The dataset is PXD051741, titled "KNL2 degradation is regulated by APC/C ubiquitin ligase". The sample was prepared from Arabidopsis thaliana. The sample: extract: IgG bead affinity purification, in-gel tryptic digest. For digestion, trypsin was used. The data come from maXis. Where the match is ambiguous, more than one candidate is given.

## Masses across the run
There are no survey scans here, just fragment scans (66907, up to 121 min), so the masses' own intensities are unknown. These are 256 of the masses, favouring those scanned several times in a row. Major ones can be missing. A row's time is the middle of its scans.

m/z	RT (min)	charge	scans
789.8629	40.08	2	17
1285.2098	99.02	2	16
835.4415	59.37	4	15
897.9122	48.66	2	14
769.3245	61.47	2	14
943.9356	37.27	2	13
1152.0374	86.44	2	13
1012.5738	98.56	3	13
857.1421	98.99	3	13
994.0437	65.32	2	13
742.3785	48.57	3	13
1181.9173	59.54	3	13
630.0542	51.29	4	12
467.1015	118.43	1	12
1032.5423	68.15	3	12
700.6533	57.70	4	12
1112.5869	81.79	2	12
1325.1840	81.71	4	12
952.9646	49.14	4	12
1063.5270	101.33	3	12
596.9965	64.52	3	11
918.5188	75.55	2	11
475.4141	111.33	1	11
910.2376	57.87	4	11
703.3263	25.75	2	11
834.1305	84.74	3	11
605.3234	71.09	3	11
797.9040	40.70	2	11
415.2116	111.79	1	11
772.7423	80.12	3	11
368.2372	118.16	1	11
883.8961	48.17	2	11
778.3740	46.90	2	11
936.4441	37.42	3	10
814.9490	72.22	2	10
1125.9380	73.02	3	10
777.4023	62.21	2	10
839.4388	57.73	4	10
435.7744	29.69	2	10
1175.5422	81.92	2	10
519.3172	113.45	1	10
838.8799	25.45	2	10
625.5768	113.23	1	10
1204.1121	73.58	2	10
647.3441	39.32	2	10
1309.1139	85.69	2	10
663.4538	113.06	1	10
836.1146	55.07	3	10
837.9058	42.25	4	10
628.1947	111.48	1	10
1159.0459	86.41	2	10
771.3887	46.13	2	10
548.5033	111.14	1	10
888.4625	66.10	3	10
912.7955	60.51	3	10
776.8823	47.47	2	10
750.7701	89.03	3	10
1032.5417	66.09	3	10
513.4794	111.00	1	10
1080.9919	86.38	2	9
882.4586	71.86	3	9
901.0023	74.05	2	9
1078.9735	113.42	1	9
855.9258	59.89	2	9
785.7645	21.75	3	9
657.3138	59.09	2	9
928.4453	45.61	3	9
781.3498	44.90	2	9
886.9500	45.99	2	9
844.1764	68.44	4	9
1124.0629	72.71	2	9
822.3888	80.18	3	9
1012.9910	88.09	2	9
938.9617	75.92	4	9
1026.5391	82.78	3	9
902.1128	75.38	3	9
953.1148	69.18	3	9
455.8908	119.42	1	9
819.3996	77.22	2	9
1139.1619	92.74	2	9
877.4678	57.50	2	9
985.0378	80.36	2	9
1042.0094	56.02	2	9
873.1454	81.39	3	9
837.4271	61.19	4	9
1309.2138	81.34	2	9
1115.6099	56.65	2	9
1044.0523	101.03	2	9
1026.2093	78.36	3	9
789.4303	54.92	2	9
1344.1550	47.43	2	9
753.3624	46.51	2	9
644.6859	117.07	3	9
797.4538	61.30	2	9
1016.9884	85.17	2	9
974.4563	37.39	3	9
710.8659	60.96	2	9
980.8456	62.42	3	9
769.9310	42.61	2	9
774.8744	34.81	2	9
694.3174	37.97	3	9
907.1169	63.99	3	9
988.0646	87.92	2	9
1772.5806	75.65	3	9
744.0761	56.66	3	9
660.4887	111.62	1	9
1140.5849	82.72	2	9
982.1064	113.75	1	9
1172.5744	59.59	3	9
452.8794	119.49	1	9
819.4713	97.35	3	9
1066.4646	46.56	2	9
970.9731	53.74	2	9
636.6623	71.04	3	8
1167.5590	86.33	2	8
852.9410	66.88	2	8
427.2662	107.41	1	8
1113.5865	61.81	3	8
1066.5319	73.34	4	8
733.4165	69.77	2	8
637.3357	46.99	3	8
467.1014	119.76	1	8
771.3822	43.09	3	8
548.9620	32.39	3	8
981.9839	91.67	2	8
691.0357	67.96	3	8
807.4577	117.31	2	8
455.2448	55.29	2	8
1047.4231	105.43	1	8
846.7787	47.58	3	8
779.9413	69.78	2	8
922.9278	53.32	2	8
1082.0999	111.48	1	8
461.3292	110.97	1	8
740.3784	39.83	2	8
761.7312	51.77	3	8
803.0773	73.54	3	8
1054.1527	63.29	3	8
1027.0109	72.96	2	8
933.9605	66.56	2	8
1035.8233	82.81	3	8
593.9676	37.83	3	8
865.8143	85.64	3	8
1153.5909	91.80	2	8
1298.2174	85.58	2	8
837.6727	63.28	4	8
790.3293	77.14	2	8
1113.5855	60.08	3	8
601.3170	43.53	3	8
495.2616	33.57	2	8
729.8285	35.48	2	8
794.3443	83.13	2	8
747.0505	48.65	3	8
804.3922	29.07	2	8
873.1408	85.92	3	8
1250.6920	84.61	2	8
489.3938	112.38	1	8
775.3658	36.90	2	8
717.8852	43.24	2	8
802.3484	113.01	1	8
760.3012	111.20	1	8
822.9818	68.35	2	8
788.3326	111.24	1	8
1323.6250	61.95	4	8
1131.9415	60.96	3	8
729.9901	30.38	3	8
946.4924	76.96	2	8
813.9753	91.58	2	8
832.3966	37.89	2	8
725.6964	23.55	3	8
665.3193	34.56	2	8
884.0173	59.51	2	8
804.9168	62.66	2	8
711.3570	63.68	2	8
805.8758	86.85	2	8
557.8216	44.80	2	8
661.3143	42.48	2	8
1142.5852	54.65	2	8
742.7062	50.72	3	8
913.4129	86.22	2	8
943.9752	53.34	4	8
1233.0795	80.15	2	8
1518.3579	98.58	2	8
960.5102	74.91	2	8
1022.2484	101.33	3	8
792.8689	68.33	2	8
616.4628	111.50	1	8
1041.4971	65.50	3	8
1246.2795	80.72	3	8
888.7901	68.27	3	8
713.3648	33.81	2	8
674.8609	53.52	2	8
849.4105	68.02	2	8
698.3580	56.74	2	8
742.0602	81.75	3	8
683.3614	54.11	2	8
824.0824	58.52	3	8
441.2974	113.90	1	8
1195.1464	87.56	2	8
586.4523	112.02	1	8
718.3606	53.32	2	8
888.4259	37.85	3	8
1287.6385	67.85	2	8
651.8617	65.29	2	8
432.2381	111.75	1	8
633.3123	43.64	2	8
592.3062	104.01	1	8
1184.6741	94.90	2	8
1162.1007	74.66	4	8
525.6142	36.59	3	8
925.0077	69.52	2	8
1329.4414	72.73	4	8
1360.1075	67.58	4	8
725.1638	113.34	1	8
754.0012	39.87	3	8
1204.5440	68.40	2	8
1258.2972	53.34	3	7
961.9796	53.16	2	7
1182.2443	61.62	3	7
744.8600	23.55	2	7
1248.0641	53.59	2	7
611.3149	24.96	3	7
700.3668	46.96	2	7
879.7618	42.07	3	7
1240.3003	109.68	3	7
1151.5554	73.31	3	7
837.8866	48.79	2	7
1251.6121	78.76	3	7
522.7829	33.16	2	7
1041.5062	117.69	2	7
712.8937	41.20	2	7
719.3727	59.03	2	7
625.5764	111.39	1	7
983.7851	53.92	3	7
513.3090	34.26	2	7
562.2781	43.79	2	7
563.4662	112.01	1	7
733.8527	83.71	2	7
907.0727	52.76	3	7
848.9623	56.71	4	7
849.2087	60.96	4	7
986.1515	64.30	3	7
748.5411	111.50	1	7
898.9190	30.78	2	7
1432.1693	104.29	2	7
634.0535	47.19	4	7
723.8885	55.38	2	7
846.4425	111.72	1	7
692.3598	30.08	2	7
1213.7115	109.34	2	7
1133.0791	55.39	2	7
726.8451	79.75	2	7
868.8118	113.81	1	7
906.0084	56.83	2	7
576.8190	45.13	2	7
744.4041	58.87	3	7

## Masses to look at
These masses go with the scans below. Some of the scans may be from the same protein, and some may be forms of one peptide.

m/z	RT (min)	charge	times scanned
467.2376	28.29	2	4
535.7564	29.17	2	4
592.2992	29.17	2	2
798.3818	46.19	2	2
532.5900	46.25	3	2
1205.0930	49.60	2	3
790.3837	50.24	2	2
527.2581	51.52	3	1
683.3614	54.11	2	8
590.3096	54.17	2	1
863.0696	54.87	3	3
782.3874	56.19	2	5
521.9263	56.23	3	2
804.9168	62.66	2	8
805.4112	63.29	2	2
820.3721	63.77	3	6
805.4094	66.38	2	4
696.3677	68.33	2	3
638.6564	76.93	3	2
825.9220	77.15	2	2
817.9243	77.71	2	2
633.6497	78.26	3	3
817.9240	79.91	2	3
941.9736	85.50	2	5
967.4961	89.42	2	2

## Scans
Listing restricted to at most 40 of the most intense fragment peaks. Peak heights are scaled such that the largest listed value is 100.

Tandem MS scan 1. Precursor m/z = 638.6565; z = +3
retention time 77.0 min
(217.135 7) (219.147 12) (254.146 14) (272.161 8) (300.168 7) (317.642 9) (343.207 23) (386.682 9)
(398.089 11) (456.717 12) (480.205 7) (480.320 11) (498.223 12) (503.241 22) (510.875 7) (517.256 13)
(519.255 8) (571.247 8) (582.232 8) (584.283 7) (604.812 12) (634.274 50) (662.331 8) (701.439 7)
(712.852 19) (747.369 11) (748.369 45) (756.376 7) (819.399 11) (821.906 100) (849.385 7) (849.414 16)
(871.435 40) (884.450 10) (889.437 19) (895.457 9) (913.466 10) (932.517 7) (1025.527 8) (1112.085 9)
Annotation: 254.146 [b3-H2O] | 272.161 [b3] | 317.642 [y5 2+] | 343.207 [y3] | 503.241 [y4] | 634.274 [y5] | 662.331 [y12 2+] | 712.852 [y13 2+] | 747.369 [y6] | 748.369 [y14 2+] | 821.906 [y15 2+] | 871.435 [y16 2+] | 889.437 [y8] | 913.466 [y17-NH3 2+] | 1025.527 [b10]
Candidates, best first:
1. ATVFATDAILAALMC[Carbamidomethyl]APR with a sodium ion in place of a proton (+21.982 Da); the site is not settled | probable, 90%
Protein: Eukaryotic translation initiation factor 3 subunit D (TIF3D1, P56820)

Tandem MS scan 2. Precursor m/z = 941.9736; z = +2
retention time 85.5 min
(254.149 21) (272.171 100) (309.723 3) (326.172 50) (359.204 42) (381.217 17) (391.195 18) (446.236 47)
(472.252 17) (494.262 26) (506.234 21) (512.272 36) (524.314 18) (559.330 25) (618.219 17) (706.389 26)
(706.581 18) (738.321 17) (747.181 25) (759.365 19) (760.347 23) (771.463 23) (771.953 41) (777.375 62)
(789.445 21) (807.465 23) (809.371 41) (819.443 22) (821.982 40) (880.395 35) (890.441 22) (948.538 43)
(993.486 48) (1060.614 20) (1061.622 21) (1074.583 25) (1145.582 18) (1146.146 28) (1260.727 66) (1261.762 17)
Annotation: 254.149 [b3-H2O] | 272.171 [y2] | 472.252 [b5-H2O] | 738.321 [y6] | 759.365 [b8-H2O] | 777.375 [b8] | 809.371 [y7] | 880.395 [y8] | 993.486 [y9] | 1074.583 [b11]
Candidates, best first:
1. ATVFATDAILAALMC[Trioxidation]APR | outside chance, 30%
Protein: Eukaryotic translation initiation factor 3 subunit D (TIF3D1, P56820), if the peptide is right

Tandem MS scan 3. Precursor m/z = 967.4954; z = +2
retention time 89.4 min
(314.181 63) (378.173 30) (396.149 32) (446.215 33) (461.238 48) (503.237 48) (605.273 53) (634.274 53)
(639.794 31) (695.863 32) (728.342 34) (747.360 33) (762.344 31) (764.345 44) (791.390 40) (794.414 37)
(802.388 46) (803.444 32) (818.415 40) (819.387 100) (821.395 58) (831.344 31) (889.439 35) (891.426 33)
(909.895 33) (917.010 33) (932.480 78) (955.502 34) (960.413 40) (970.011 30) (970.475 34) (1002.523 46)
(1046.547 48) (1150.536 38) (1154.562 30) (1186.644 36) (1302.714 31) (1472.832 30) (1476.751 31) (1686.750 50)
Relative to scan 1, the neutral mass is about 20.03 Da heavier. Shared peaks include scan 1's y4, y5, y6 and y8.
Annotation: 461.238 [b4] | 503.237 [y4] | 634.274 [y5] | 747.360 [y6] | 791.390 [a8] | 802.388 [y15-NH3 2+] | 818.415 [y7] | 819.387 [b8] | 889.439 [y8] | 932.480 [b9] | 1002.523 [y9] | 1186.644 [y11]
Candidates, best first:
1. [Acetyl]-ATVFATDAILAALMC[Carbamidomethyl]APR | probable, 90%
Protein: Eukaryotic translation initiation factor 3 subunit D (TIF3D1, P56820)

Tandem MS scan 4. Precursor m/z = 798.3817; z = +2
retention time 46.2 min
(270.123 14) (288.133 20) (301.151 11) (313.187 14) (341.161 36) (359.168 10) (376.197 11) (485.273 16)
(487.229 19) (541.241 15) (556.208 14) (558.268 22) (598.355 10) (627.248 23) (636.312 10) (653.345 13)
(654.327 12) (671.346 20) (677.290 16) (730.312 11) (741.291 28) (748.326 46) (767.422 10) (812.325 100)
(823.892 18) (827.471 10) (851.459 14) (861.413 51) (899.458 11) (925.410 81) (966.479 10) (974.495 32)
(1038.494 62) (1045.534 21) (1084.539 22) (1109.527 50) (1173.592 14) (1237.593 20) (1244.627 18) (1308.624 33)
Annotation: 270.123 [b2-H2O] | 288.133 [b2] | 301.151 [int. TAQ] | 313.187 [int. QAL] | 341.161 [b3-H2O] | 359.168 [b3] | 487.229 [b4] | 541.241 [b5-NH3] | 556.208 [y4] | 558.268 [b5] | 627.248 [y5] | 653.345 [b6-H2O] | 654.327 [b6-NH3] | 671.346 [b6] | 677.290 [y6-CH4SO] | 741.291 [y6] | 748.326 [y7-CH4SO] | 812.325 [y7] | 861.413 [y8-CH4SO] | 925.410 [y8] | 974.495 [y9-CH4SO] | 1038.494 [y9] | 1045.534 [y10-CH4SO] | 1109.527 [y10] | 1173.592 [y11-CH4SO] | 1237.593 [y11] | 1244.627 [y12-CH4SO] | 1308.624 [y12]
Candidates, best first:
1. WTAQALLANADM[Oxidation]M[Oxidation]K | secure, 99%
Protein: Eukaryotic translation initiation factor 3 subunit D (TIF3D1, P56820)

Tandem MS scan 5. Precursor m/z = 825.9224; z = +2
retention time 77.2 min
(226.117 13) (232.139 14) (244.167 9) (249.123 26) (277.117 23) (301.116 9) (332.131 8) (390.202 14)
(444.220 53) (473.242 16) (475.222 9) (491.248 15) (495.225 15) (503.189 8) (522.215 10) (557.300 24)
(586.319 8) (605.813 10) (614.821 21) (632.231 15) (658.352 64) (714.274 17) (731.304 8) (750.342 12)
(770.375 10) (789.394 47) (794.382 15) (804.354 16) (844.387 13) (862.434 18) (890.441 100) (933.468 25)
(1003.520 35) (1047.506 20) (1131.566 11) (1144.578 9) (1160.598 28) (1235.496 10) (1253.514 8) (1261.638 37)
Annotation: 244.167 [y2] | 249.123 [a2] | 277.117 [b2] | 390.202 [b3] | 473.242 [b4-H2O] | 491.248 [b4] | 586.319 [b5-H2O] | 862.434 [y7] | 933.468 [y8] | 1047.506 [y9] | 1160.598 [y10] | 1261.638 [y11]
Candidates, best first:
1. [Acetyl]-SFLTLNALNEFDPK | probable, 85%
Protein: Eukaryotic translation initiation factor 3 subunit D (TIF3D1, P56820)

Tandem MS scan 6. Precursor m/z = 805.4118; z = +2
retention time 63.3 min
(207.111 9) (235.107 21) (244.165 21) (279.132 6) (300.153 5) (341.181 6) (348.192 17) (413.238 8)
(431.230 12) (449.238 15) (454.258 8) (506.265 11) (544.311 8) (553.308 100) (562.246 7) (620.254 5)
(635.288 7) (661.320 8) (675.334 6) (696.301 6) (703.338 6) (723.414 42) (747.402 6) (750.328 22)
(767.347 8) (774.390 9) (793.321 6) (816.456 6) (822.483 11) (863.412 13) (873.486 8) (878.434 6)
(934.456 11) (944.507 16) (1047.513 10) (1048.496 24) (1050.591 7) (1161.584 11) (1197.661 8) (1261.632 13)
Annotation: 207.111 [a2] | 235.107 [b2] | 244.165 [y2] | 300.153 [int. ALN[Deamidated]] | 341.181 [y3-H2O] | 348.192 [b3] | 431.230 [b4-H2O] | 449.238 [b4] | 506.265 [y4] | 544.311 [b5-H2O] | 747.402 [b7] | 750.328 [y6] | 863.412 [y7] | 934.456 [y8] | 1048.496 [y9] | 1161.584 [y10]
Candidates, best first:
1. SFLTLNALN[Deamidated]EFDPK | probable, 95%
Protein: Eukaryotic translation initiation factor 3 subunit D (TIF3D1, P56820)

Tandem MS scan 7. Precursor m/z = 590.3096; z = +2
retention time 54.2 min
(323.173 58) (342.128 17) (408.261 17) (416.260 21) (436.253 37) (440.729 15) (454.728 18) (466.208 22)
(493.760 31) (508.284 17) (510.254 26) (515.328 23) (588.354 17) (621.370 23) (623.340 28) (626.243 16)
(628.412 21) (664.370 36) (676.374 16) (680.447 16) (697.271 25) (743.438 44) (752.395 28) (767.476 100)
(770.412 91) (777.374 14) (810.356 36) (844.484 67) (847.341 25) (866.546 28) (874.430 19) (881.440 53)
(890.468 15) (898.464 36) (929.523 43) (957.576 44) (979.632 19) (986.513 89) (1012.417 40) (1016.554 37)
Annotation: 416.260 [y3] | 515.328 [y4] | 628.412 [y5] | 743.438 [y6] | 929.523 [y7] | 1016.554 [y8]
Candidates, best first:
1. YSWDIVIQR | uncertain, 45%
2. YSWDLVIQR | uncertain, 45%
Protein: Eukaryotic translation initiation factor 3 subunit D (TIF3D1, P56820)

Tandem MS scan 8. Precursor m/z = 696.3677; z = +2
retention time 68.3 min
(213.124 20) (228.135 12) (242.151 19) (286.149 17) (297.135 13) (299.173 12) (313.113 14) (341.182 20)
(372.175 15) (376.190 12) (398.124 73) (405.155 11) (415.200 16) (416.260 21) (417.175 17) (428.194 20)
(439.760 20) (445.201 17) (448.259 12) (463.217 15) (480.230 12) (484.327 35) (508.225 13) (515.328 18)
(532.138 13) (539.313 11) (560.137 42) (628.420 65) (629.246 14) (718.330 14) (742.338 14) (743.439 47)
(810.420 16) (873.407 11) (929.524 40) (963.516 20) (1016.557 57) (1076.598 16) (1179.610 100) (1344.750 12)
Annotation: 213.124 [b2] | 242.151 [int. IQ] | 286.149 [y2-NH3] | 376.190 [b3] | 415.200 [int. WDI] | 416.260 [y3] | 445.201 [b4-H2O] | 463.217 [b4] | 515.328 [y4] | 628.420 [y5] | 743.439 [y6] | 929.524 [y7] | 1016.557 [y8] | 1179.610 [y9]
Candidates, best first:
1. [Delta:H(2)C(2)]-SVYSWDIVIQR | uncertain, 40%
2. [Delta:H(2)C(2)]-SVYSWDLVIQR | uncertain, 40%
Protein: Eukaryotic translation initiation factor 3 subunit D (TIF3D1, P56820)

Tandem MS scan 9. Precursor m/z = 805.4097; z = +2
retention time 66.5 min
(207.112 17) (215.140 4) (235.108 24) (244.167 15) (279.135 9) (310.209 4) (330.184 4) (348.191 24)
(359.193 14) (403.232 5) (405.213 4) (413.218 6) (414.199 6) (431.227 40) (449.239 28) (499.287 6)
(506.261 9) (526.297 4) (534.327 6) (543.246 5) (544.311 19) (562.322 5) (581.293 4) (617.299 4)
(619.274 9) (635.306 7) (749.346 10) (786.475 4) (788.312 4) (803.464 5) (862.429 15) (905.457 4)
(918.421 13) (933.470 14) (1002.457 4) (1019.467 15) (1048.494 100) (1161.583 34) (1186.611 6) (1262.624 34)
Same precursor as scan 6, but 3 min later. A modification may sit on another residue here, which would move the fragments between the two sites. The peaks in common include scan 6's b2, b3, b4, y2, y4, y9 and y10.
Annotation: 207.112 [a2] | 215.140 [int. LT] | 235.108 [b2] | 244.167 [y2] | 330.184 [b3-H2O] | 348.191 [b3] | 359.193 [y3] | 414.199 [int. N[Deamidated]ALN] | 431.227 [b4-H2O] | 449.239 [b4] | 506.261 [y4] | 534.327 [a5] | 544.311 [b5-H2O] | 562.322 [b5] | 581.293 [y10 2+] | 617.299 [y5-H2O] | 635.306 [y5] | 749.346 [y6] | 862.429 [y7] | 933.470 [y8] | 1048.494 [y9] | 1161.583 [y10] | 1262.624 [y11]
Candidates, best first:
1. SFLTLN[Deamidated]ALNEFDPK | secure, 99%
Protein: Eukaryotic translation initiation factor 3 subunit D (TIF3D1, P56820)

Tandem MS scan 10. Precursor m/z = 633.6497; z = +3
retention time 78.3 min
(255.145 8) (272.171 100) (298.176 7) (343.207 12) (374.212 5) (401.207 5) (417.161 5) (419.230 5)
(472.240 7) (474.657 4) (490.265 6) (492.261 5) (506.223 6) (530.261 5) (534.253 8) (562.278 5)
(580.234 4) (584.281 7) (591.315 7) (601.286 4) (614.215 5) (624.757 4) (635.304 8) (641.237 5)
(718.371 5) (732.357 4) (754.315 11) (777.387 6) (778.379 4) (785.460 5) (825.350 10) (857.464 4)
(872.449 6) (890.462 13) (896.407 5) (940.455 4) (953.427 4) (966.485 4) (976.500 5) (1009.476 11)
Annotation: 255.145 [y2-NH3] | 272.171 [y2] | 343.207 [y3] | 419.230 [b4] | 490.265 [b5] | 591.315 [b6] | 641.237 [y5] | 732.357 [y14-NH3 2+] | 754.315 [y6] | 777.387 [b8] | 825.350 [y7] | 872.449 [b9-H2O] | 890.462 [b9] | 896.407 [y8] | 1009.476 [y9]
Candidates, best first:
1. ATVFATDAILAALM[Oxidation]C[Trioxidation]APR | probable, 90%
Protein: Eukaryotic translation initiation factor 3 subunit D (TIF3D1, P56820)

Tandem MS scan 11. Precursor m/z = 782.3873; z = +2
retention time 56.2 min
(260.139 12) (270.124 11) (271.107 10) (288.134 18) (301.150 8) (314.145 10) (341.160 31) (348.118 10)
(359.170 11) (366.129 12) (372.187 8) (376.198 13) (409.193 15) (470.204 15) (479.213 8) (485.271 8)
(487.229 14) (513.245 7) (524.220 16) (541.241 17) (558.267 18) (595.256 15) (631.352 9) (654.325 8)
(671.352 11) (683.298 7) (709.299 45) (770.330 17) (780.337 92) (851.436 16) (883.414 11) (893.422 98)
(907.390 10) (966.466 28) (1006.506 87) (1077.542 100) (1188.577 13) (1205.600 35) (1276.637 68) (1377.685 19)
Compared with scan 4, the neutral mass is about 31.99 Da lighter. The peaks in common include scan 4's b2, b3, b4, b5 and b6. Moved by the same mass: scan 4's y4 to 524.220, y5 to 595.256, y6 to 709.299, y7 to 780.337, y8 to 893.422.
Annotation: 260.139 [a2] | 270.124 [b2-H2O] | 288.134 [b2] | 301.150 [int. TAQ] | 341.160 [b3-H2O] | 359.170 [b3] | 372.187 [int. TAQA] | 409.193 [y3] | 470.204 [b4-NH3] | 487.229 [b4] | 524.220 [y4] | 541.241 [b5-NH3] | 558.267 [b5] | 595.256 [y5] | 654.325 [b6-NH3] | 671.352 [b6] | 709.299 [y6] | 780.337 [y7] | 893.422 [y8] | 1006.506 [y9] | 1077.542 [y10] | 1188.577 [y11-NH3] | 1205.600 [y11] | 1276.637 [y12] | 1377.685 [y13]
Candidates, best first:
1. WTAQALLANADMMK | secure, 99%
Protein: Eukaryotic translation initiation factor 3 subunit D (TIF3D1, P56820)

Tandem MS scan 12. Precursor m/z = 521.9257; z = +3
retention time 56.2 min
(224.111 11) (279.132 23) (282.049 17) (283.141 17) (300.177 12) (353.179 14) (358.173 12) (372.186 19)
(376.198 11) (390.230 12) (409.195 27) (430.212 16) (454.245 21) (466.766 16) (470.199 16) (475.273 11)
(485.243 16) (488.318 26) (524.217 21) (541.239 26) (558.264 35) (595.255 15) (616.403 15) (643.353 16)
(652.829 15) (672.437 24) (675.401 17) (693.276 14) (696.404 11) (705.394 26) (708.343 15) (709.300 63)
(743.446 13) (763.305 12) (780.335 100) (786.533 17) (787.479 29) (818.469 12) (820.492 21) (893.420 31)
Same neutral mass as scan 11, in a different charge state and at about the same time. The peaks in common include scan 11's b5, y3, y4, y5, y6, y7 and y8.
Annotation: 372.186 [int. TAQA] | 409.195 [y3] | 470.199 [b4-NH3] | 524.217 [y4] | 541.239 [b5-NH3] | 558.264 [b5] | 595.255 [y5] | 709.300 [y6] | 763.305 [y7-NH3] | 780.335 [y7] | 893.420 [y8]
Candidates, best first:
1. WTAQALLANADMMK | secure, 99%
Protein: Eukaryotic translation initiation factor 3 subunit D (TIF3D1, P56820)

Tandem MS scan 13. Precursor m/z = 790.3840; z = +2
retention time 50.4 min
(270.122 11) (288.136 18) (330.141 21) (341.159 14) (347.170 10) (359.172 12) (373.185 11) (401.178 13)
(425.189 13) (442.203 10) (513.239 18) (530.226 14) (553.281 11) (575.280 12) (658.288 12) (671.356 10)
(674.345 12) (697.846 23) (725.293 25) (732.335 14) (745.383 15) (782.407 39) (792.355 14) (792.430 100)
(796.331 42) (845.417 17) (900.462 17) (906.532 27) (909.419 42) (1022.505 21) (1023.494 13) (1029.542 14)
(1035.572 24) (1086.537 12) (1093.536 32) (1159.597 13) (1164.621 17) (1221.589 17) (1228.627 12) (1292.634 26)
Relative to scan 4, the neutral mass is about 16.00 Da lighter. The peaks in common include that scan's b2, b3 and b6. Moved by the same mass: that scan's y6 to 725.293, y7 to 796.331, y8 to 909.419, y9 to 1022.505, y10 to 1093.536.
Annotation: 270.122 [b2-H2O] | 288.136 [b2] | 341.159 [b3-H2O] | 359.172 [b3] | 425.189 [y3] | 671.356 [b6] | 725.293 [y6] | 732.335 [y7-CH4SO] | 796.331 [y7] | 845.417 [y8-CH4SO] | 909.419 [y8] | 1022.505 [y9] | 1029.542 [y10-CH4SO] | 1093.536 [y10] | 1221.589 [y11] | 1292.634 [y12]
Candidates, best first:
1. WTAQALLANADMM[Oxidation]K | uncertain, 50%
2. WTAQALLANADM[Oxidation]MK | uncertain, 45%
Protein: Eukaryotic translation initiation factor 3 subunit D (TIF3D1, P56820)

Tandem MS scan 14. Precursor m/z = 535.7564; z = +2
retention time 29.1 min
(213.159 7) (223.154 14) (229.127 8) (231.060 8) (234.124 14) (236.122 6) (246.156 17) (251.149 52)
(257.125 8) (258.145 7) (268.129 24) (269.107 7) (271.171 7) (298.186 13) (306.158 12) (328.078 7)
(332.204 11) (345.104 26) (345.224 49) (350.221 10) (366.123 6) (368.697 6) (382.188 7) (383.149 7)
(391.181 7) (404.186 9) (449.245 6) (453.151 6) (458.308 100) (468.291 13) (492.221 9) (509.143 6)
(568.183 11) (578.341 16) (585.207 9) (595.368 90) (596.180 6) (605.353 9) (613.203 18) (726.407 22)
Annotation: 213.159 [int. LV] | 223.154 [int. HL-CO] | 229.127 [y2-NH3] | 231.060 [b2] | 246.156 [y2] | 251.149 [int. HL] | 269.107 [int. MH] | 298.186 [y5 2+] | 328.078 [b3-NH3] | 345.104 [b3] | 345.224 [y3] | 350.221 [int. HLV] | 382.188 [int. MHL] | 383.149 [int. NMH] | 458.308 [y4] | 578.341 [y5-NH3] | 585.207 [a5] | 595.368 [y5] | 596.180 [b5-NH3] | 613.203 [b5] | 726.407 [y6]
Candidates, best first:
1. DDNMHLVAR | secure, 99%
Protein: Eukaryotic translation initiation factor 3 subunit D (TIF3D1, P56820)

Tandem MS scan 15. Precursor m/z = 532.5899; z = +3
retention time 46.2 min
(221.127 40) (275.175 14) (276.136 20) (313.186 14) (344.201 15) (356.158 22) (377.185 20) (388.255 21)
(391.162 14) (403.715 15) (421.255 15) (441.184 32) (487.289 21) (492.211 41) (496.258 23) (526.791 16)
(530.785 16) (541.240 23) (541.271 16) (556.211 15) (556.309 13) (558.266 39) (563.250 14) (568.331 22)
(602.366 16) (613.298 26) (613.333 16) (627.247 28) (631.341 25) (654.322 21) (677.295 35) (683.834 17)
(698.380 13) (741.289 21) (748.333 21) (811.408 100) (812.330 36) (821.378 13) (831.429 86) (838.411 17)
The same neutral mass as scan 4, at another charge and at about the same time. Shared peaks include scan 4's b5, y4, y5, y6 and y7.
Annotation: 276.136 [y2-H2O] | 313.186 [int. QAL] | 377.185 [y3-CH4SO] | 441.184 [y3] | 492.211 [y4-CH4SO] | 541.240 [b5-NH3] | 556.211 [y4] | 558.266 [b5] | 563.250 [y5-CH4SO] | 627.247 [y5] | 654.322 [b6-NH3] | 677.295 [y6-CH4SO] | 741.289 [y6] | 748.333 [y7-CH4SO] | 812.330 [y7]
Candidates, best first:
1. WTAQALLANADM[Oxidation]M[Oxidation]K | probable, 90%
Protein: Eukaryotic translation initiation factor 3 subunit D (TIF3D1, P56820)

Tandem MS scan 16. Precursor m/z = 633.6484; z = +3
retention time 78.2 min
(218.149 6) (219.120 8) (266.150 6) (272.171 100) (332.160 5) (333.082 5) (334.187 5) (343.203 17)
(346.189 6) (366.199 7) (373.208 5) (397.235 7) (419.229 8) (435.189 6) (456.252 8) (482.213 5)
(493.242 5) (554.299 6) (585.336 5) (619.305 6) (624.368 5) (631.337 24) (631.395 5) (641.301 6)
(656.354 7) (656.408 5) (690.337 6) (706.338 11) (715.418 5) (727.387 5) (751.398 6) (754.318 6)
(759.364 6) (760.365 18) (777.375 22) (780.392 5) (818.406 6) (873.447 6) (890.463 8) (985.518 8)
Annotation: 272.171 [y2] | 332.160 [int. ALM[Oxidation]] | 343.203 [y3] | 419.229 [b4] | 435.189 [int. FATD] | 706.338 [b7] | 754.318 [y6] | 759.364 [b8-H2O] | 777.375 [b8] | 890.463 [b9]
Candidates, best first:
1. ATVFATDAILAALM[Oxidation]C[Trioxidation]APR | uncertain, 40%
Protein: Eukaryotic translation initiation factor 3 subunit D (TIF3D1, P56820), if the peptide is right

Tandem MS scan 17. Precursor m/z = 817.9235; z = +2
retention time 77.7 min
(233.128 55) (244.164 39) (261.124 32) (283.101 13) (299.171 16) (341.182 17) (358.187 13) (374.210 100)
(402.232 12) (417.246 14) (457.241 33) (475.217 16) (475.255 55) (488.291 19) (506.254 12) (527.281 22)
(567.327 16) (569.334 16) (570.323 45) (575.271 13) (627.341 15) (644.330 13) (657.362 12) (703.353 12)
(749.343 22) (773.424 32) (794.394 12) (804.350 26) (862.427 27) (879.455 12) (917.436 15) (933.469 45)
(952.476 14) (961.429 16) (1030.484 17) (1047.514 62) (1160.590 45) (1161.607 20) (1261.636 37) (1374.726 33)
Relative to scan 5, this peptide measures about 16.00 Da lighter. The peaks in common include scan 5's y2, y7, y8, y9, y10 and y11. Shifted by that mass: scan 5's b2 to 261.124, b3 to 374.210, b4 to 475.255.
Annotation: 233.128 [a2] | 244.164 [y2] | 261.124 [b2] | 299.171 [int. LNA] | 341.182 [y3-H2O] | 374.210 [b3] | 457.241 [b4-H2O] | 475.255 [b4] | 506.254 [y4] | 570.323 [b5-H2O] | 749.343 [y6] | 773.424 [b7] | 862.427 [y7] | 933.469 [y8] | 1030.484 [y9-NH3] | 1047.514 [y9] | 1160.590 [y10] | 1261.636 [y11] | 1374.726 [y12]
Candidates, best first:
1. [Delta:H(2)C(2)]-SFLTLNALNEFDPK | probable, 90%
Protein: Eukaryotic translation initiation factor 3 subunit D (TIF3D1, P56820)

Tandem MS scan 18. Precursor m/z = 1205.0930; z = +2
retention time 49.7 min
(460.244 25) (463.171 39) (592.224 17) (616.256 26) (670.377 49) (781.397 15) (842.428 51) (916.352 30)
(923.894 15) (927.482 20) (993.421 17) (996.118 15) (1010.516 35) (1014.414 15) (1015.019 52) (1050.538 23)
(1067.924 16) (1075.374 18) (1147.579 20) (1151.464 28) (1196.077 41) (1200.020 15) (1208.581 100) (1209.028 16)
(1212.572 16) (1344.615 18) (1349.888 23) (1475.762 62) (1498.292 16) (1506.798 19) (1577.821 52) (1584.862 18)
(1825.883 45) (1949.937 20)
Annotation: 460.244 [y4] | 616.256 [b6] | 670.377 [y6] | 781.397 [y7-H2O] | 842.428 [b8] | 927.482 [y8] | 1010.516 [b10-H2O] | 1147.579 [y21 2+] | 1196.077 [prec-H2O 2+] | 1949.937 [b18]
Candidates, best first:
1. DGSQLDLLSVHETSQEPLPESK | probable, 90%
Protein: Eukaryotic translation initiation factor 3 subunit D (TIF3D1, P56820)

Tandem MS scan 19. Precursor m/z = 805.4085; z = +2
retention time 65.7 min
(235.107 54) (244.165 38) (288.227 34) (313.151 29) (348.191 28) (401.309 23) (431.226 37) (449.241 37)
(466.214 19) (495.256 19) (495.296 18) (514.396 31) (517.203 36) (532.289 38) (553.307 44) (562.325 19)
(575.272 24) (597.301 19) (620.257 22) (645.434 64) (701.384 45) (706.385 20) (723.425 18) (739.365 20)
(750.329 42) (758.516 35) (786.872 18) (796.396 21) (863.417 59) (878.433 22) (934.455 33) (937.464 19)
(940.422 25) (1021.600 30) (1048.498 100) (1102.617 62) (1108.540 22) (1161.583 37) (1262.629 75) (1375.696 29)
Same precursor as scan 9. A modification may sit on another residue here, which would move the fragments between the two sites. The peaks in common include scan 9's b2, b3, b4, b5, y2, y9, y10 and y11.
Annotation: 235.107 [b2] | 244.165 [y2] | 348.191 [b3] | 431.226 [b4-H2O] | 449.241 [b4] | 562.325 [b5] | 750.329 [y6] | 796.396 [prec-H2O 2+] | 863.417 [y7] | 934.455 [y8] | 1048.498 [y9] | 1161.583 [y10] | 1262.629 [y11]
Candidates, best first:
1. SFLTLNALN[Deamidated]EFDPK | probable, 90%
Protein: Eukaryotic translation initiation factor 3 subunit D (TIF3D1, P56820)

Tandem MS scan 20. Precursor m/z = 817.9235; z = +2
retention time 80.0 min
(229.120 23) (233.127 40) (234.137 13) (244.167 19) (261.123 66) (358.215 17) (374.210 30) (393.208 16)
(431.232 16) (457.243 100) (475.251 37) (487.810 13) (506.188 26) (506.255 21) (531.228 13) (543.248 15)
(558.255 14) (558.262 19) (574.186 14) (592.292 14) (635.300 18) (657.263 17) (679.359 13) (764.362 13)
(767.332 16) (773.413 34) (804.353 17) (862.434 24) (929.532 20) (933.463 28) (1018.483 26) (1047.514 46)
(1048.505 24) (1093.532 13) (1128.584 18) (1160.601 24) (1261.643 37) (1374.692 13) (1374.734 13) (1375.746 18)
The same precursor as scan 17, but 2 min later. The peaks in common include scan 17's y2, y4, y7, y8, y9, y10, y11 and y12.
Annotation: 233.127 [a2] | 244.167 [y2] | 261.123 [b2] | 374.210 [b3] | 457.243 [b4-H2O] | 475.251 [b4] | 506.188 [int. NEFD] | 506.255 [y4] | 635.300 [y5] | 679.359 [y12-NH3 2+] | 773.413 [b7] | 862.434 [y7] | 933.463 [y8] | 1047.514 [y9] | 1160.601 [y10] | 1261.643 [y11] | 1374.734 [y12] | 1375.746 [y12 iso1]
Candidates, best first:
1. [Delta:H(2)C(2)]-SFLTLNALNEFDPK | probable, 90%
Protein: Eukaryotic translation initiation factor 3 subunit D (TIF3D1, P56820)

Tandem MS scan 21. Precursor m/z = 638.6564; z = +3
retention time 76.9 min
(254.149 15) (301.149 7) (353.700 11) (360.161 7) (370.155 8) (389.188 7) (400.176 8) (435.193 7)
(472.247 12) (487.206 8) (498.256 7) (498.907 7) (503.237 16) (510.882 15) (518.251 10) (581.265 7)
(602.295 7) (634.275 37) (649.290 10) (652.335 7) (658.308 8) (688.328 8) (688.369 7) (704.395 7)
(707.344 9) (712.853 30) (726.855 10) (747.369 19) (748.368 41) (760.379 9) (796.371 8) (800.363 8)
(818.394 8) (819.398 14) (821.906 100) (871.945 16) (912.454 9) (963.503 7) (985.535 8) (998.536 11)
Annotation: 254.149 [b3-H2O] | 472.247 [b5-H2O] | 503.237 [y4] | 634.275 [y5] | 712.853 [y13 2+] | 747.369 [y6] | 748.368 [y14 2+] | 818.394 [y7] | 821.906 [y15 2+] | 912.454 [b9]
Candidates, best first:
1. ATVFATDAILAALMC[Carbamidomethyl]APR + a sodium ion in place of a proton (+21.982 Da) (site open) | uncertain, 40%
Protein: Eukaryotic translation initiation factor 3 subunit D (TIF3D1, P56820), if the peptide is right

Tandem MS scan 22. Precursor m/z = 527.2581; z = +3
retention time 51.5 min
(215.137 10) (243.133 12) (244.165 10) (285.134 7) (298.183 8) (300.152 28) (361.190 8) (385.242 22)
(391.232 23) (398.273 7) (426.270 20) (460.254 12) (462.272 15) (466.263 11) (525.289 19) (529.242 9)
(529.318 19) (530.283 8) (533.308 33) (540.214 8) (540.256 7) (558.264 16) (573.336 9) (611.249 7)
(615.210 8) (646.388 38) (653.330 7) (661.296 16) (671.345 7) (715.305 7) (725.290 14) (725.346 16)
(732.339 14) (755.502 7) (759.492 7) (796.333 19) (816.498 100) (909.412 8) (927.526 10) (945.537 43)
Annotation: 361.190 [y3-CH4SO] | 540.214 [y4] | 540.256 [b5-H2O] | 558.264 [b5] | 611.249 [y5] | 653.330 [b6-H2O] | 661.296 [y6-CH4SO] | 671.345 [b6] | 725.290 [y6] | 796.333 [y7] | 909.412 [y8]
Candidates, best first:
1. WTAQALLANADM[Oxidation]MK | uncertain, 50%
2. WTAQALLANADMM[Oxidation]K | uncertain, 40%
Protein: Eukaryotic translation initiation factor 3 subunit D (TIF3D1, P56820)

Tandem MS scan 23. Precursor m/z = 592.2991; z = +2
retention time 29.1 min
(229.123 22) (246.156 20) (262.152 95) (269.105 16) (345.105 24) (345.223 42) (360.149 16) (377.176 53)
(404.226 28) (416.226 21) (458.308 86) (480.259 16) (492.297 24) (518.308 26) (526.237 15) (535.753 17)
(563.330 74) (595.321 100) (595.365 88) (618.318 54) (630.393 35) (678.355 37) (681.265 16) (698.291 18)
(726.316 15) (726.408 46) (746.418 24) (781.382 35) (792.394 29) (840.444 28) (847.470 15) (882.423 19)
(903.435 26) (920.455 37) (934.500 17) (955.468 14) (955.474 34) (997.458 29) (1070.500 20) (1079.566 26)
Compared with scan 14, this peptide measures about 113.09 Da heavier. Recurring here: that scan's y2, y3, y4, y5 and y6.
Annotation: 246.156 [y2] | 345.105 [int. DDN] | 345.223 [y3] | 458.308 [y4] | 535.753 [y9 2+] | 595.365 [y5] | 726.408 [y6] | 840.444 [y7] | 955.474 [y8] | 1070.500 [y9]
Candidates, best first:
1. LDDNMHLVAR | secure, 99%
Protein: Eukaryotic translation initiation factor 3 subunit D (TIF3D1, P56820)
Probable second peptide in the scan: LADTYGSGELR [z=2] - 618.318 [y6] | 781.382 [y7] | 882.423 [y8] | 997.458 [y9]

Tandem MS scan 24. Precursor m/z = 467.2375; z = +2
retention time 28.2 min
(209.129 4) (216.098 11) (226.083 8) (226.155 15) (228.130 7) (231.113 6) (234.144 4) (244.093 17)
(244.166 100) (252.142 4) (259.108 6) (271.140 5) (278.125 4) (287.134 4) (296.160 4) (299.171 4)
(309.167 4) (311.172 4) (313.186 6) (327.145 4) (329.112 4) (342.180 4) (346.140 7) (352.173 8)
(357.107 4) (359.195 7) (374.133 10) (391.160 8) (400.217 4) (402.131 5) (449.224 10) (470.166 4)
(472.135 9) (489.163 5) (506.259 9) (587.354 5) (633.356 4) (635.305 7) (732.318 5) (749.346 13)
Against scan 9, this peptide measures about 676.34 Da lighter. The peaks in common include scan 9's y2, y3, y4, y5 and y6.
Annotation: 216.098 [int. NE-CO] | 226.083 [int. NE-H2O] | 226.155 [y2-H2O] | 244.093 [int. NE] | 244.166 [y2] | 299.171 [b3] | 359.195 [y3] | 391.160 [int. NEF] | 506.259 [y4] | 635.305 [y5] | 732.318 [y6-NH3] | 749.346 [y6]
Candidates, best first:
1. ALNEFDPK | secure, 99%
Protein: Eukaryotic translation initiation factor 3 subunit D (TIF3D1, P56820)

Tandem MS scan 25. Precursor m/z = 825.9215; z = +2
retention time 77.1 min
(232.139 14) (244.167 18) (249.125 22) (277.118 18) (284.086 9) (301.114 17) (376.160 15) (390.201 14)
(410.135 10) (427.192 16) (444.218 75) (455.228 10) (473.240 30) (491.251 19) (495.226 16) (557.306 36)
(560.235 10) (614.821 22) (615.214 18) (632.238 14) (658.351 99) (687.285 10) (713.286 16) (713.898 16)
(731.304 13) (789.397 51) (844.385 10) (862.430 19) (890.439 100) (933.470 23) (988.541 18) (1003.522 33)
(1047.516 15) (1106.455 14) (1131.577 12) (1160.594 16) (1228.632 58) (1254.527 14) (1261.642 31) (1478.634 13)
The same precursor as scan 5 and at about the same time. Shared peaks include that scan's b3, b4, y2, y7, y8, y9, y10 and y11.
Annotation: 244.167 [y2] | 249.125 [a2] | 277.118 [b2] | 390.201 [b3] | 473.240 [b4-H2O] | 491.251 [b4] | 862.430 [y7] | 933.470 [y8] | 1047.516 [y9] | 1160.594 [y10] | 1261.642 [y11]
Candidates, best first:
1. [Acetyl]-SFLTLNALNEFDPK | probable, 85%
Protein: Eukaryotic translation initiation factor 3 subunit D (TIF3D1, P56820)

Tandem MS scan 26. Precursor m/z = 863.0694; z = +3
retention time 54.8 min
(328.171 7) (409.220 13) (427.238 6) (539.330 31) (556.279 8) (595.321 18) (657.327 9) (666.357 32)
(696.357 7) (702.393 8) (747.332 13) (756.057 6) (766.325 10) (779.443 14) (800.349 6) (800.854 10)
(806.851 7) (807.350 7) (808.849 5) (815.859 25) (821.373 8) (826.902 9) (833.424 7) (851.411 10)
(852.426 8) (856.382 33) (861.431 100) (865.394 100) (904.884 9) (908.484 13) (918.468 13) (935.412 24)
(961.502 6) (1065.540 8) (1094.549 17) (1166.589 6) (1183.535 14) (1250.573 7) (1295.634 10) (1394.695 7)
Annotation: 409.220 [y3] | 595.321 [y5] | 666.357 [y6] | 747.332 [b13 2+] | 779.443 [y7] | 821.373 [b7] | 826.902 [y15 2+] | 904.884 [b16 2+] | 908.484 [y8] | 935.412 [b8] | 1094.549 [y10] | 1250.573 [b11]
Candidates, best first:
1. KETFDEANPFANEGEEIASVAYR | probable, 90%
Protein: Eukaryotic translation initiation factor 3 subunit D (TIF3D1, P56820)

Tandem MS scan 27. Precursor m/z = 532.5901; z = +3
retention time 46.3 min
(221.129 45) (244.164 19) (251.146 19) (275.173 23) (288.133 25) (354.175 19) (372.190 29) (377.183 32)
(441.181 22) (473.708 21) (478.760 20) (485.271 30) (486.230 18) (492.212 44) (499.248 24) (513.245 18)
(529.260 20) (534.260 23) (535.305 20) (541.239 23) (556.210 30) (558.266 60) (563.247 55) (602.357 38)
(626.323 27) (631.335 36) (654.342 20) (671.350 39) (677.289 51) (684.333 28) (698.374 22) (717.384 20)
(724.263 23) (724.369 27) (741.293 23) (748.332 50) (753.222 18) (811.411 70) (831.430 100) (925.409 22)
The same neutral mass as scan 4, in a different charge state and at about the same time. The peaks in common include that scan's b2, b5, b6, y4, y6 and y8.
Annotation: 288.133 [b2] | 372.190 [int. TAQA] | 377.183 [y3-CH4SO] | 441.181 [y3] | 492.212 [y4-CH4SO] | 541.239 [b5-NH3] | 556.210 [y4] | 558.266 [b5] | 563.247 [y5-CH4SO] | 671.350 [b6] | 677.289 [y6-CH4SO] | 724.263 [y6-NH3] | 741.293 [y6] | 748.332 [y7-CH4SO] | 925.409 [y8]
Candidates, best first:
1. WTAQALLANADM[Oxidation]M[Oxidation]K | probable, 90%
Protein: Eukaryotic translation initiation factor 3 subunit D (TIF3D1, P56820)

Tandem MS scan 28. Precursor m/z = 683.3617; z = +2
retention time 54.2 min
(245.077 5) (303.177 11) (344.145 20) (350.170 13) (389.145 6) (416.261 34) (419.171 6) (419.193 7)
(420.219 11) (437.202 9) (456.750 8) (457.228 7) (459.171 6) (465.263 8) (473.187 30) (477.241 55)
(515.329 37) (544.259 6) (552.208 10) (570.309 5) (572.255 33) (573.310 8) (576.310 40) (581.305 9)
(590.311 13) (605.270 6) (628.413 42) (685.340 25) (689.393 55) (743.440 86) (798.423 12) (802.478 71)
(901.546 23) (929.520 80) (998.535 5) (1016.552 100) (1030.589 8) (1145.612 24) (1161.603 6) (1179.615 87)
Annotation: 303.177 [y2] | 350.170 [b3] | 389.145 [int. SWD] | 416.261 [y3] | 419.193 [b4-H2O] | 437.202 [b4] | 456.750 [y7-NH3 2+] | 465.263 [y7 2+] | 515.329 [y4] | 552.208 [int. YSWD] | 581.305 [y9-H2O 2+] | 590.311 [y9 2+] | 605.270 [b5-H2O] | 628.413 [y5] | 743.440 [y6] | 929.520 [y7] | 998.535 [y8-H2O] | 1016.552 [y8] | 1161.603 [y9-H2O] | 1179.615 [y9]
Candidates, best first:
1. SVYSWDIVIQR | uncertain, 50%
2. SVYSWDLVIQR | uncertain, 50%
Protein: Eukaryotic translation initiation factor 3 subunit D (TIF3D1, P56820)

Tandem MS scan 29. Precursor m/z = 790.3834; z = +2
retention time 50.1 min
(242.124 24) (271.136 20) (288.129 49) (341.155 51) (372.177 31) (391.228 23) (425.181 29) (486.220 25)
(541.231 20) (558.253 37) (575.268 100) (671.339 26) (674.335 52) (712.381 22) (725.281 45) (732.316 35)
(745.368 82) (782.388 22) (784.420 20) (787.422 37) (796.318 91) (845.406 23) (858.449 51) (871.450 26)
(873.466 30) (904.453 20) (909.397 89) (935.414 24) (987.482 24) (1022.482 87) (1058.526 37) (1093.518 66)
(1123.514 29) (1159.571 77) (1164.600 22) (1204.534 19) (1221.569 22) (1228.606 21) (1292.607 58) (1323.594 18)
Annotation: 271.136 [int. AQA] | 288.129 [b2] | 341.155 [b3-H2O] | 425.181 [y3] | 541.231 [b5-NH3] | 558.253 [b5] | 671.339 [b6] | 725.281 [y6] | 732.316 [y7-CH4SO] | 784.420 [b7] | 796.318 [y7] | 845.406 [y8-CH4SO] | 909.397 [y8] | 1022.482 [y9] | 1093.518 [y10] | 1221.569 [y11] | 1228.606 [y12-CH4SO] | 1292.607 [y12]
Candidates, best first:
1. WTAQALLANADM[Oxidation]MK | uncertain, 45%
2. WTAQALLANADMM[Oxidation]K | uncertain, 45%
Protein: Eukaryotic translation initiation factor 3 subunit D (TIF3D1, P56820)
Probable second peptide in the scan: FTGITAELAVPDSTR [z=2] - 575.268 [y5] | 674.335 [y6] | 745.368 [y7] | 858.449 [y8] | 1058.526 [y10] | 1159.571 [y11]

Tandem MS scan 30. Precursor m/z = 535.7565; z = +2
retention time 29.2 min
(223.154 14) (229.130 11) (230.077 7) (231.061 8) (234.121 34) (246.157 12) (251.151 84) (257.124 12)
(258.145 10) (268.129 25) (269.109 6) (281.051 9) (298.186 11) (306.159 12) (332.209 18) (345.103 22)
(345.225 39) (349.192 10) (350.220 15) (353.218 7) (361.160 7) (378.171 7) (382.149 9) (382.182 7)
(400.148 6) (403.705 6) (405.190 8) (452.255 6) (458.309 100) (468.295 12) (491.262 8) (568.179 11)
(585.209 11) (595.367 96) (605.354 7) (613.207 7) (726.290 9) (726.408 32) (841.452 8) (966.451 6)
Same precursor as scan 14 and at about the same time. The peaks in common include scan 14's b3, b5, y2, y3, y4, y5, y5 2+ and y6.
Annotation: 223.154 [int. HL-CO] | 229.130 [y2-NH3] | 230.077 [int. DN] | 231.061 [b2] | 246.157 [y2] | 251.151 [int. HL] | 269.109 [int. MH] | 298.186 [y5 2+] | 345.103 [b3] | 345.225 [y3] | 350.220 [int. HLV] | 458.309 [y4] | 585.209 [a5] | 595.367 [y5] | 613.207 [b5] | 726.290 [b6] | 726.408 [y6]
Candidates, best first:
1. DDNMHLVAR | secure, 99%
Protein: Eukaryotic translation initiation factor 3 subunit D (TIF3D1, P56820)

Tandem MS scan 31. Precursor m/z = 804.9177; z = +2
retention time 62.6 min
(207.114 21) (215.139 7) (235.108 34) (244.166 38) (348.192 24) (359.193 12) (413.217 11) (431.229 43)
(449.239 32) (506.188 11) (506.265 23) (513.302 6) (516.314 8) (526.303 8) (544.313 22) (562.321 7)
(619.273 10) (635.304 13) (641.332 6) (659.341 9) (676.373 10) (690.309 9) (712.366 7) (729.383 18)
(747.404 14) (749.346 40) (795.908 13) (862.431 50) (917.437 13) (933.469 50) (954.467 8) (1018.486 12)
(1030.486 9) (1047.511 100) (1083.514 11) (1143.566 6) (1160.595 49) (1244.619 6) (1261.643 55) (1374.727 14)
Against scan 19, the neutral mass is about 0.98 Da lighter. Shared peaks include scan 19's b2, b3, b4, b5 and y2. Shifted by that mass: scan 19's y6 to 749.346, y7 to 862.431, y8 to 933.469, y9 to 1047.511, y10 to 1160.595.
Annotation: 207.114 [a2] | 215.139 [int. LT] | 235.108 [b2] | 244.166 [y2] | 348.192 [b3] | 359.193 [y3] | 413.217 [int. NALN] | 431.229 [b4-H2O] | 449.239 [b4] | 506.188 [int. NEFD] | 506.265 [y4] | 544.313 [b5-H2O] | 562.321 [b5] | 635.304 [y5] | 659.341 [b6-NH3] | 676.373 [b6] | 747.404 [b7] | 749.346 [y6] | 795.908 [prec-H2O 2+] | 862.431 [y7] | 933.469 [y8] | 1030.486 [y9-NH3] | 1047.511 [y9] | 1143.566 [y10-NH3] | 1160.595 [y10] | 1244.619 [y11-NH3] | 1261.643 [y11] | 1374.727 [y12]
Candidates, best first:
1. SFLTLNALNEFDPK | secure, 99%
Protein: Eukaryotic translation initiation factor 3 subunit D (TIF3D1, P56820)

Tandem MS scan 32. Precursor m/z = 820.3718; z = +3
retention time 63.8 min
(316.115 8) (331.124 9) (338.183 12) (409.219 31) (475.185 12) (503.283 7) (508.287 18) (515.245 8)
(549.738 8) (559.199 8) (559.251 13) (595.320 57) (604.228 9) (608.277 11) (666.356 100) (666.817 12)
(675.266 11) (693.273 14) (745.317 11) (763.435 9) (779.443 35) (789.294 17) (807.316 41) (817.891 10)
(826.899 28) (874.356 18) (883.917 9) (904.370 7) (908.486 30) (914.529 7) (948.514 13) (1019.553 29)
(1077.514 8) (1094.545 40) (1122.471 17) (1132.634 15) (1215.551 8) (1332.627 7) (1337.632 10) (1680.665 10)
Against scan 26, this peptide measures about 128.09 Da lighter. Recurring here: scan 26's y3, y5, y6, y7, y8, y10 and y15 2+. Moved by the same mass: scan 26's b7 to 693.273 (b6 here), b8 to 807.316 (b7 here), b11 to 1122.471 (b10 here).
Annotation: 316.115 [int. DEA] | 338.183 [y2] | 409.219 [y3] | 475.185 [b4-H2O] | 508.287 [y4] | 559.251 [int. PFANE] | 595.320 [y5] | 604.228 [b5-H2O] | 666.356 [y6] | 675.266 [b6-H2O] | 693.273 [b6] | 779.443 [y7] | 807.316 [b7] | 817.891 [y15-H2O 2+] | 826.899 [y15 2+] | 883.917 [y16 2+] | 904.370 [b8] | 908.486 [y8] | 1077.514 [y10-NH3] | 1094.545 [y10] | 1122.471 [b10] | 1337.632 [y12] | 1680.665 [b15]
Candidates, best first:
1. ETFDEANPFANEGEEIASVAYR | secure, 99%
Protein: Eukaryotic translation initiation factor 3 subunit D (TIF3D1, P56820)

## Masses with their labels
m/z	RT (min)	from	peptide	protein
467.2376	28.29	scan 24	ALNEFDPK	TIF3D1
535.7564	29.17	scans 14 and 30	DDNMHLVAR	TIF3D1
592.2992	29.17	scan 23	LDDNMHLVAR	TIF3D1
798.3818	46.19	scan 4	WTAQALLANADM[Oxidation]M[Oxidation]K	TIF3D1
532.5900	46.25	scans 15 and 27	WTAQALLANADM[Oxidation]M[Oxidation]K	TIF3D1
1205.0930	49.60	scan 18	DGSQLDLLSVHETSQEPLPESK	TIF3D1
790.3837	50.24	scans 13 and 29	WTAQALLANADMM[Oxidation]K (site uncertain)	TIF3D1
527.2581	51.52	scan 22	WTAQALLANADM[Oxidation]MK (site uncertain)	TIF3D1
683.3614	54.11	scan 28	SVYSWDIVIQR (I or L uncertain)	TIF3D1
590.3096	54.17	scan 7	YSWDIVIQR (I or L uncertain)	TIF3D1
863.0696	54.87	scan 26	KETFDEANPFANEGEEIASVAYR	TIF3D1
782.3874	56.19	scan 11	WTAQALLANADMMK	TIF3D1
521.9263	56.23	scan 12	WTAQALLANADMMK	TIF3D1
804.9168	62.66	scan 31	SFLTLNALNEFDPK	TIF3D1
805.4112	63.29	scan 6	SFLTLNALN[Deamidated]EFDPK	TIF3D1
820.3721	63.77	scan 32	ETFDEANPFANEGEEIASVAYR	TIF3D1
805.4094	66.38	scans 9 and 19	SFLTLN[Deamidated]ALNEFDPK	TIF3D1
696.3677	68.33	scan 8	[Delta:H(2)C(2)]-SVYSWDIVIQR (I or L uncertain)	TIF3D1
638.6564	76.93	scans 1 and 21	ATVFATDAILAALMC[Carbamidomethyl]APR plus a sodium ion in place of a proton (+21.982 Da), site not determined	TIF3D1
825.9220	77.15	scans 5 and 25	[Acetyl]-SFLTLNALNEFDPK	TIF3D1
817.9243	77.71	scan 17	[Delta:H(2)C(2)]-SFLTLNALNEFDPK	TIF3D1
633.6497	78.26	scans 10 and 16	ATVFATDAILAALM[Oxidation]C[Trioxidation]APR	TIF3D1
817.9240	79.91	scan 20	[Delta:H(2)C(2)]-SFLTLNALNEFDPK	TIF3D1
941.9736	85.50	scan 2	ATVFATDAILAALMC[Trioxidation]APR (only a guess)	TIF3D1, if the peptide is right
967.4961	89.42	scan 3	[Acetyl]-ATVFATDAILAALMC[Carbamidomethyl]APR	TIF3D1

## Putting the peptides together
- Scans 1, 3, 4, 5, 6, 7, 8, 9, 10, 11, 12, 13, 14, 15, 17, 18, 19, 20, 22, 23, 24, 25, 26, 27, 28, 29, 30, 31 and 32: 11 peptides of Eukaryotic translation initiation factor 3 subunit D (TIF3D1, P56820). These scans cover residues 267-295, 306-327, 358-380, 386-395, 409-422 and 454-467 of its 591 residues. Scans 2, 16 and 21 may belong here too.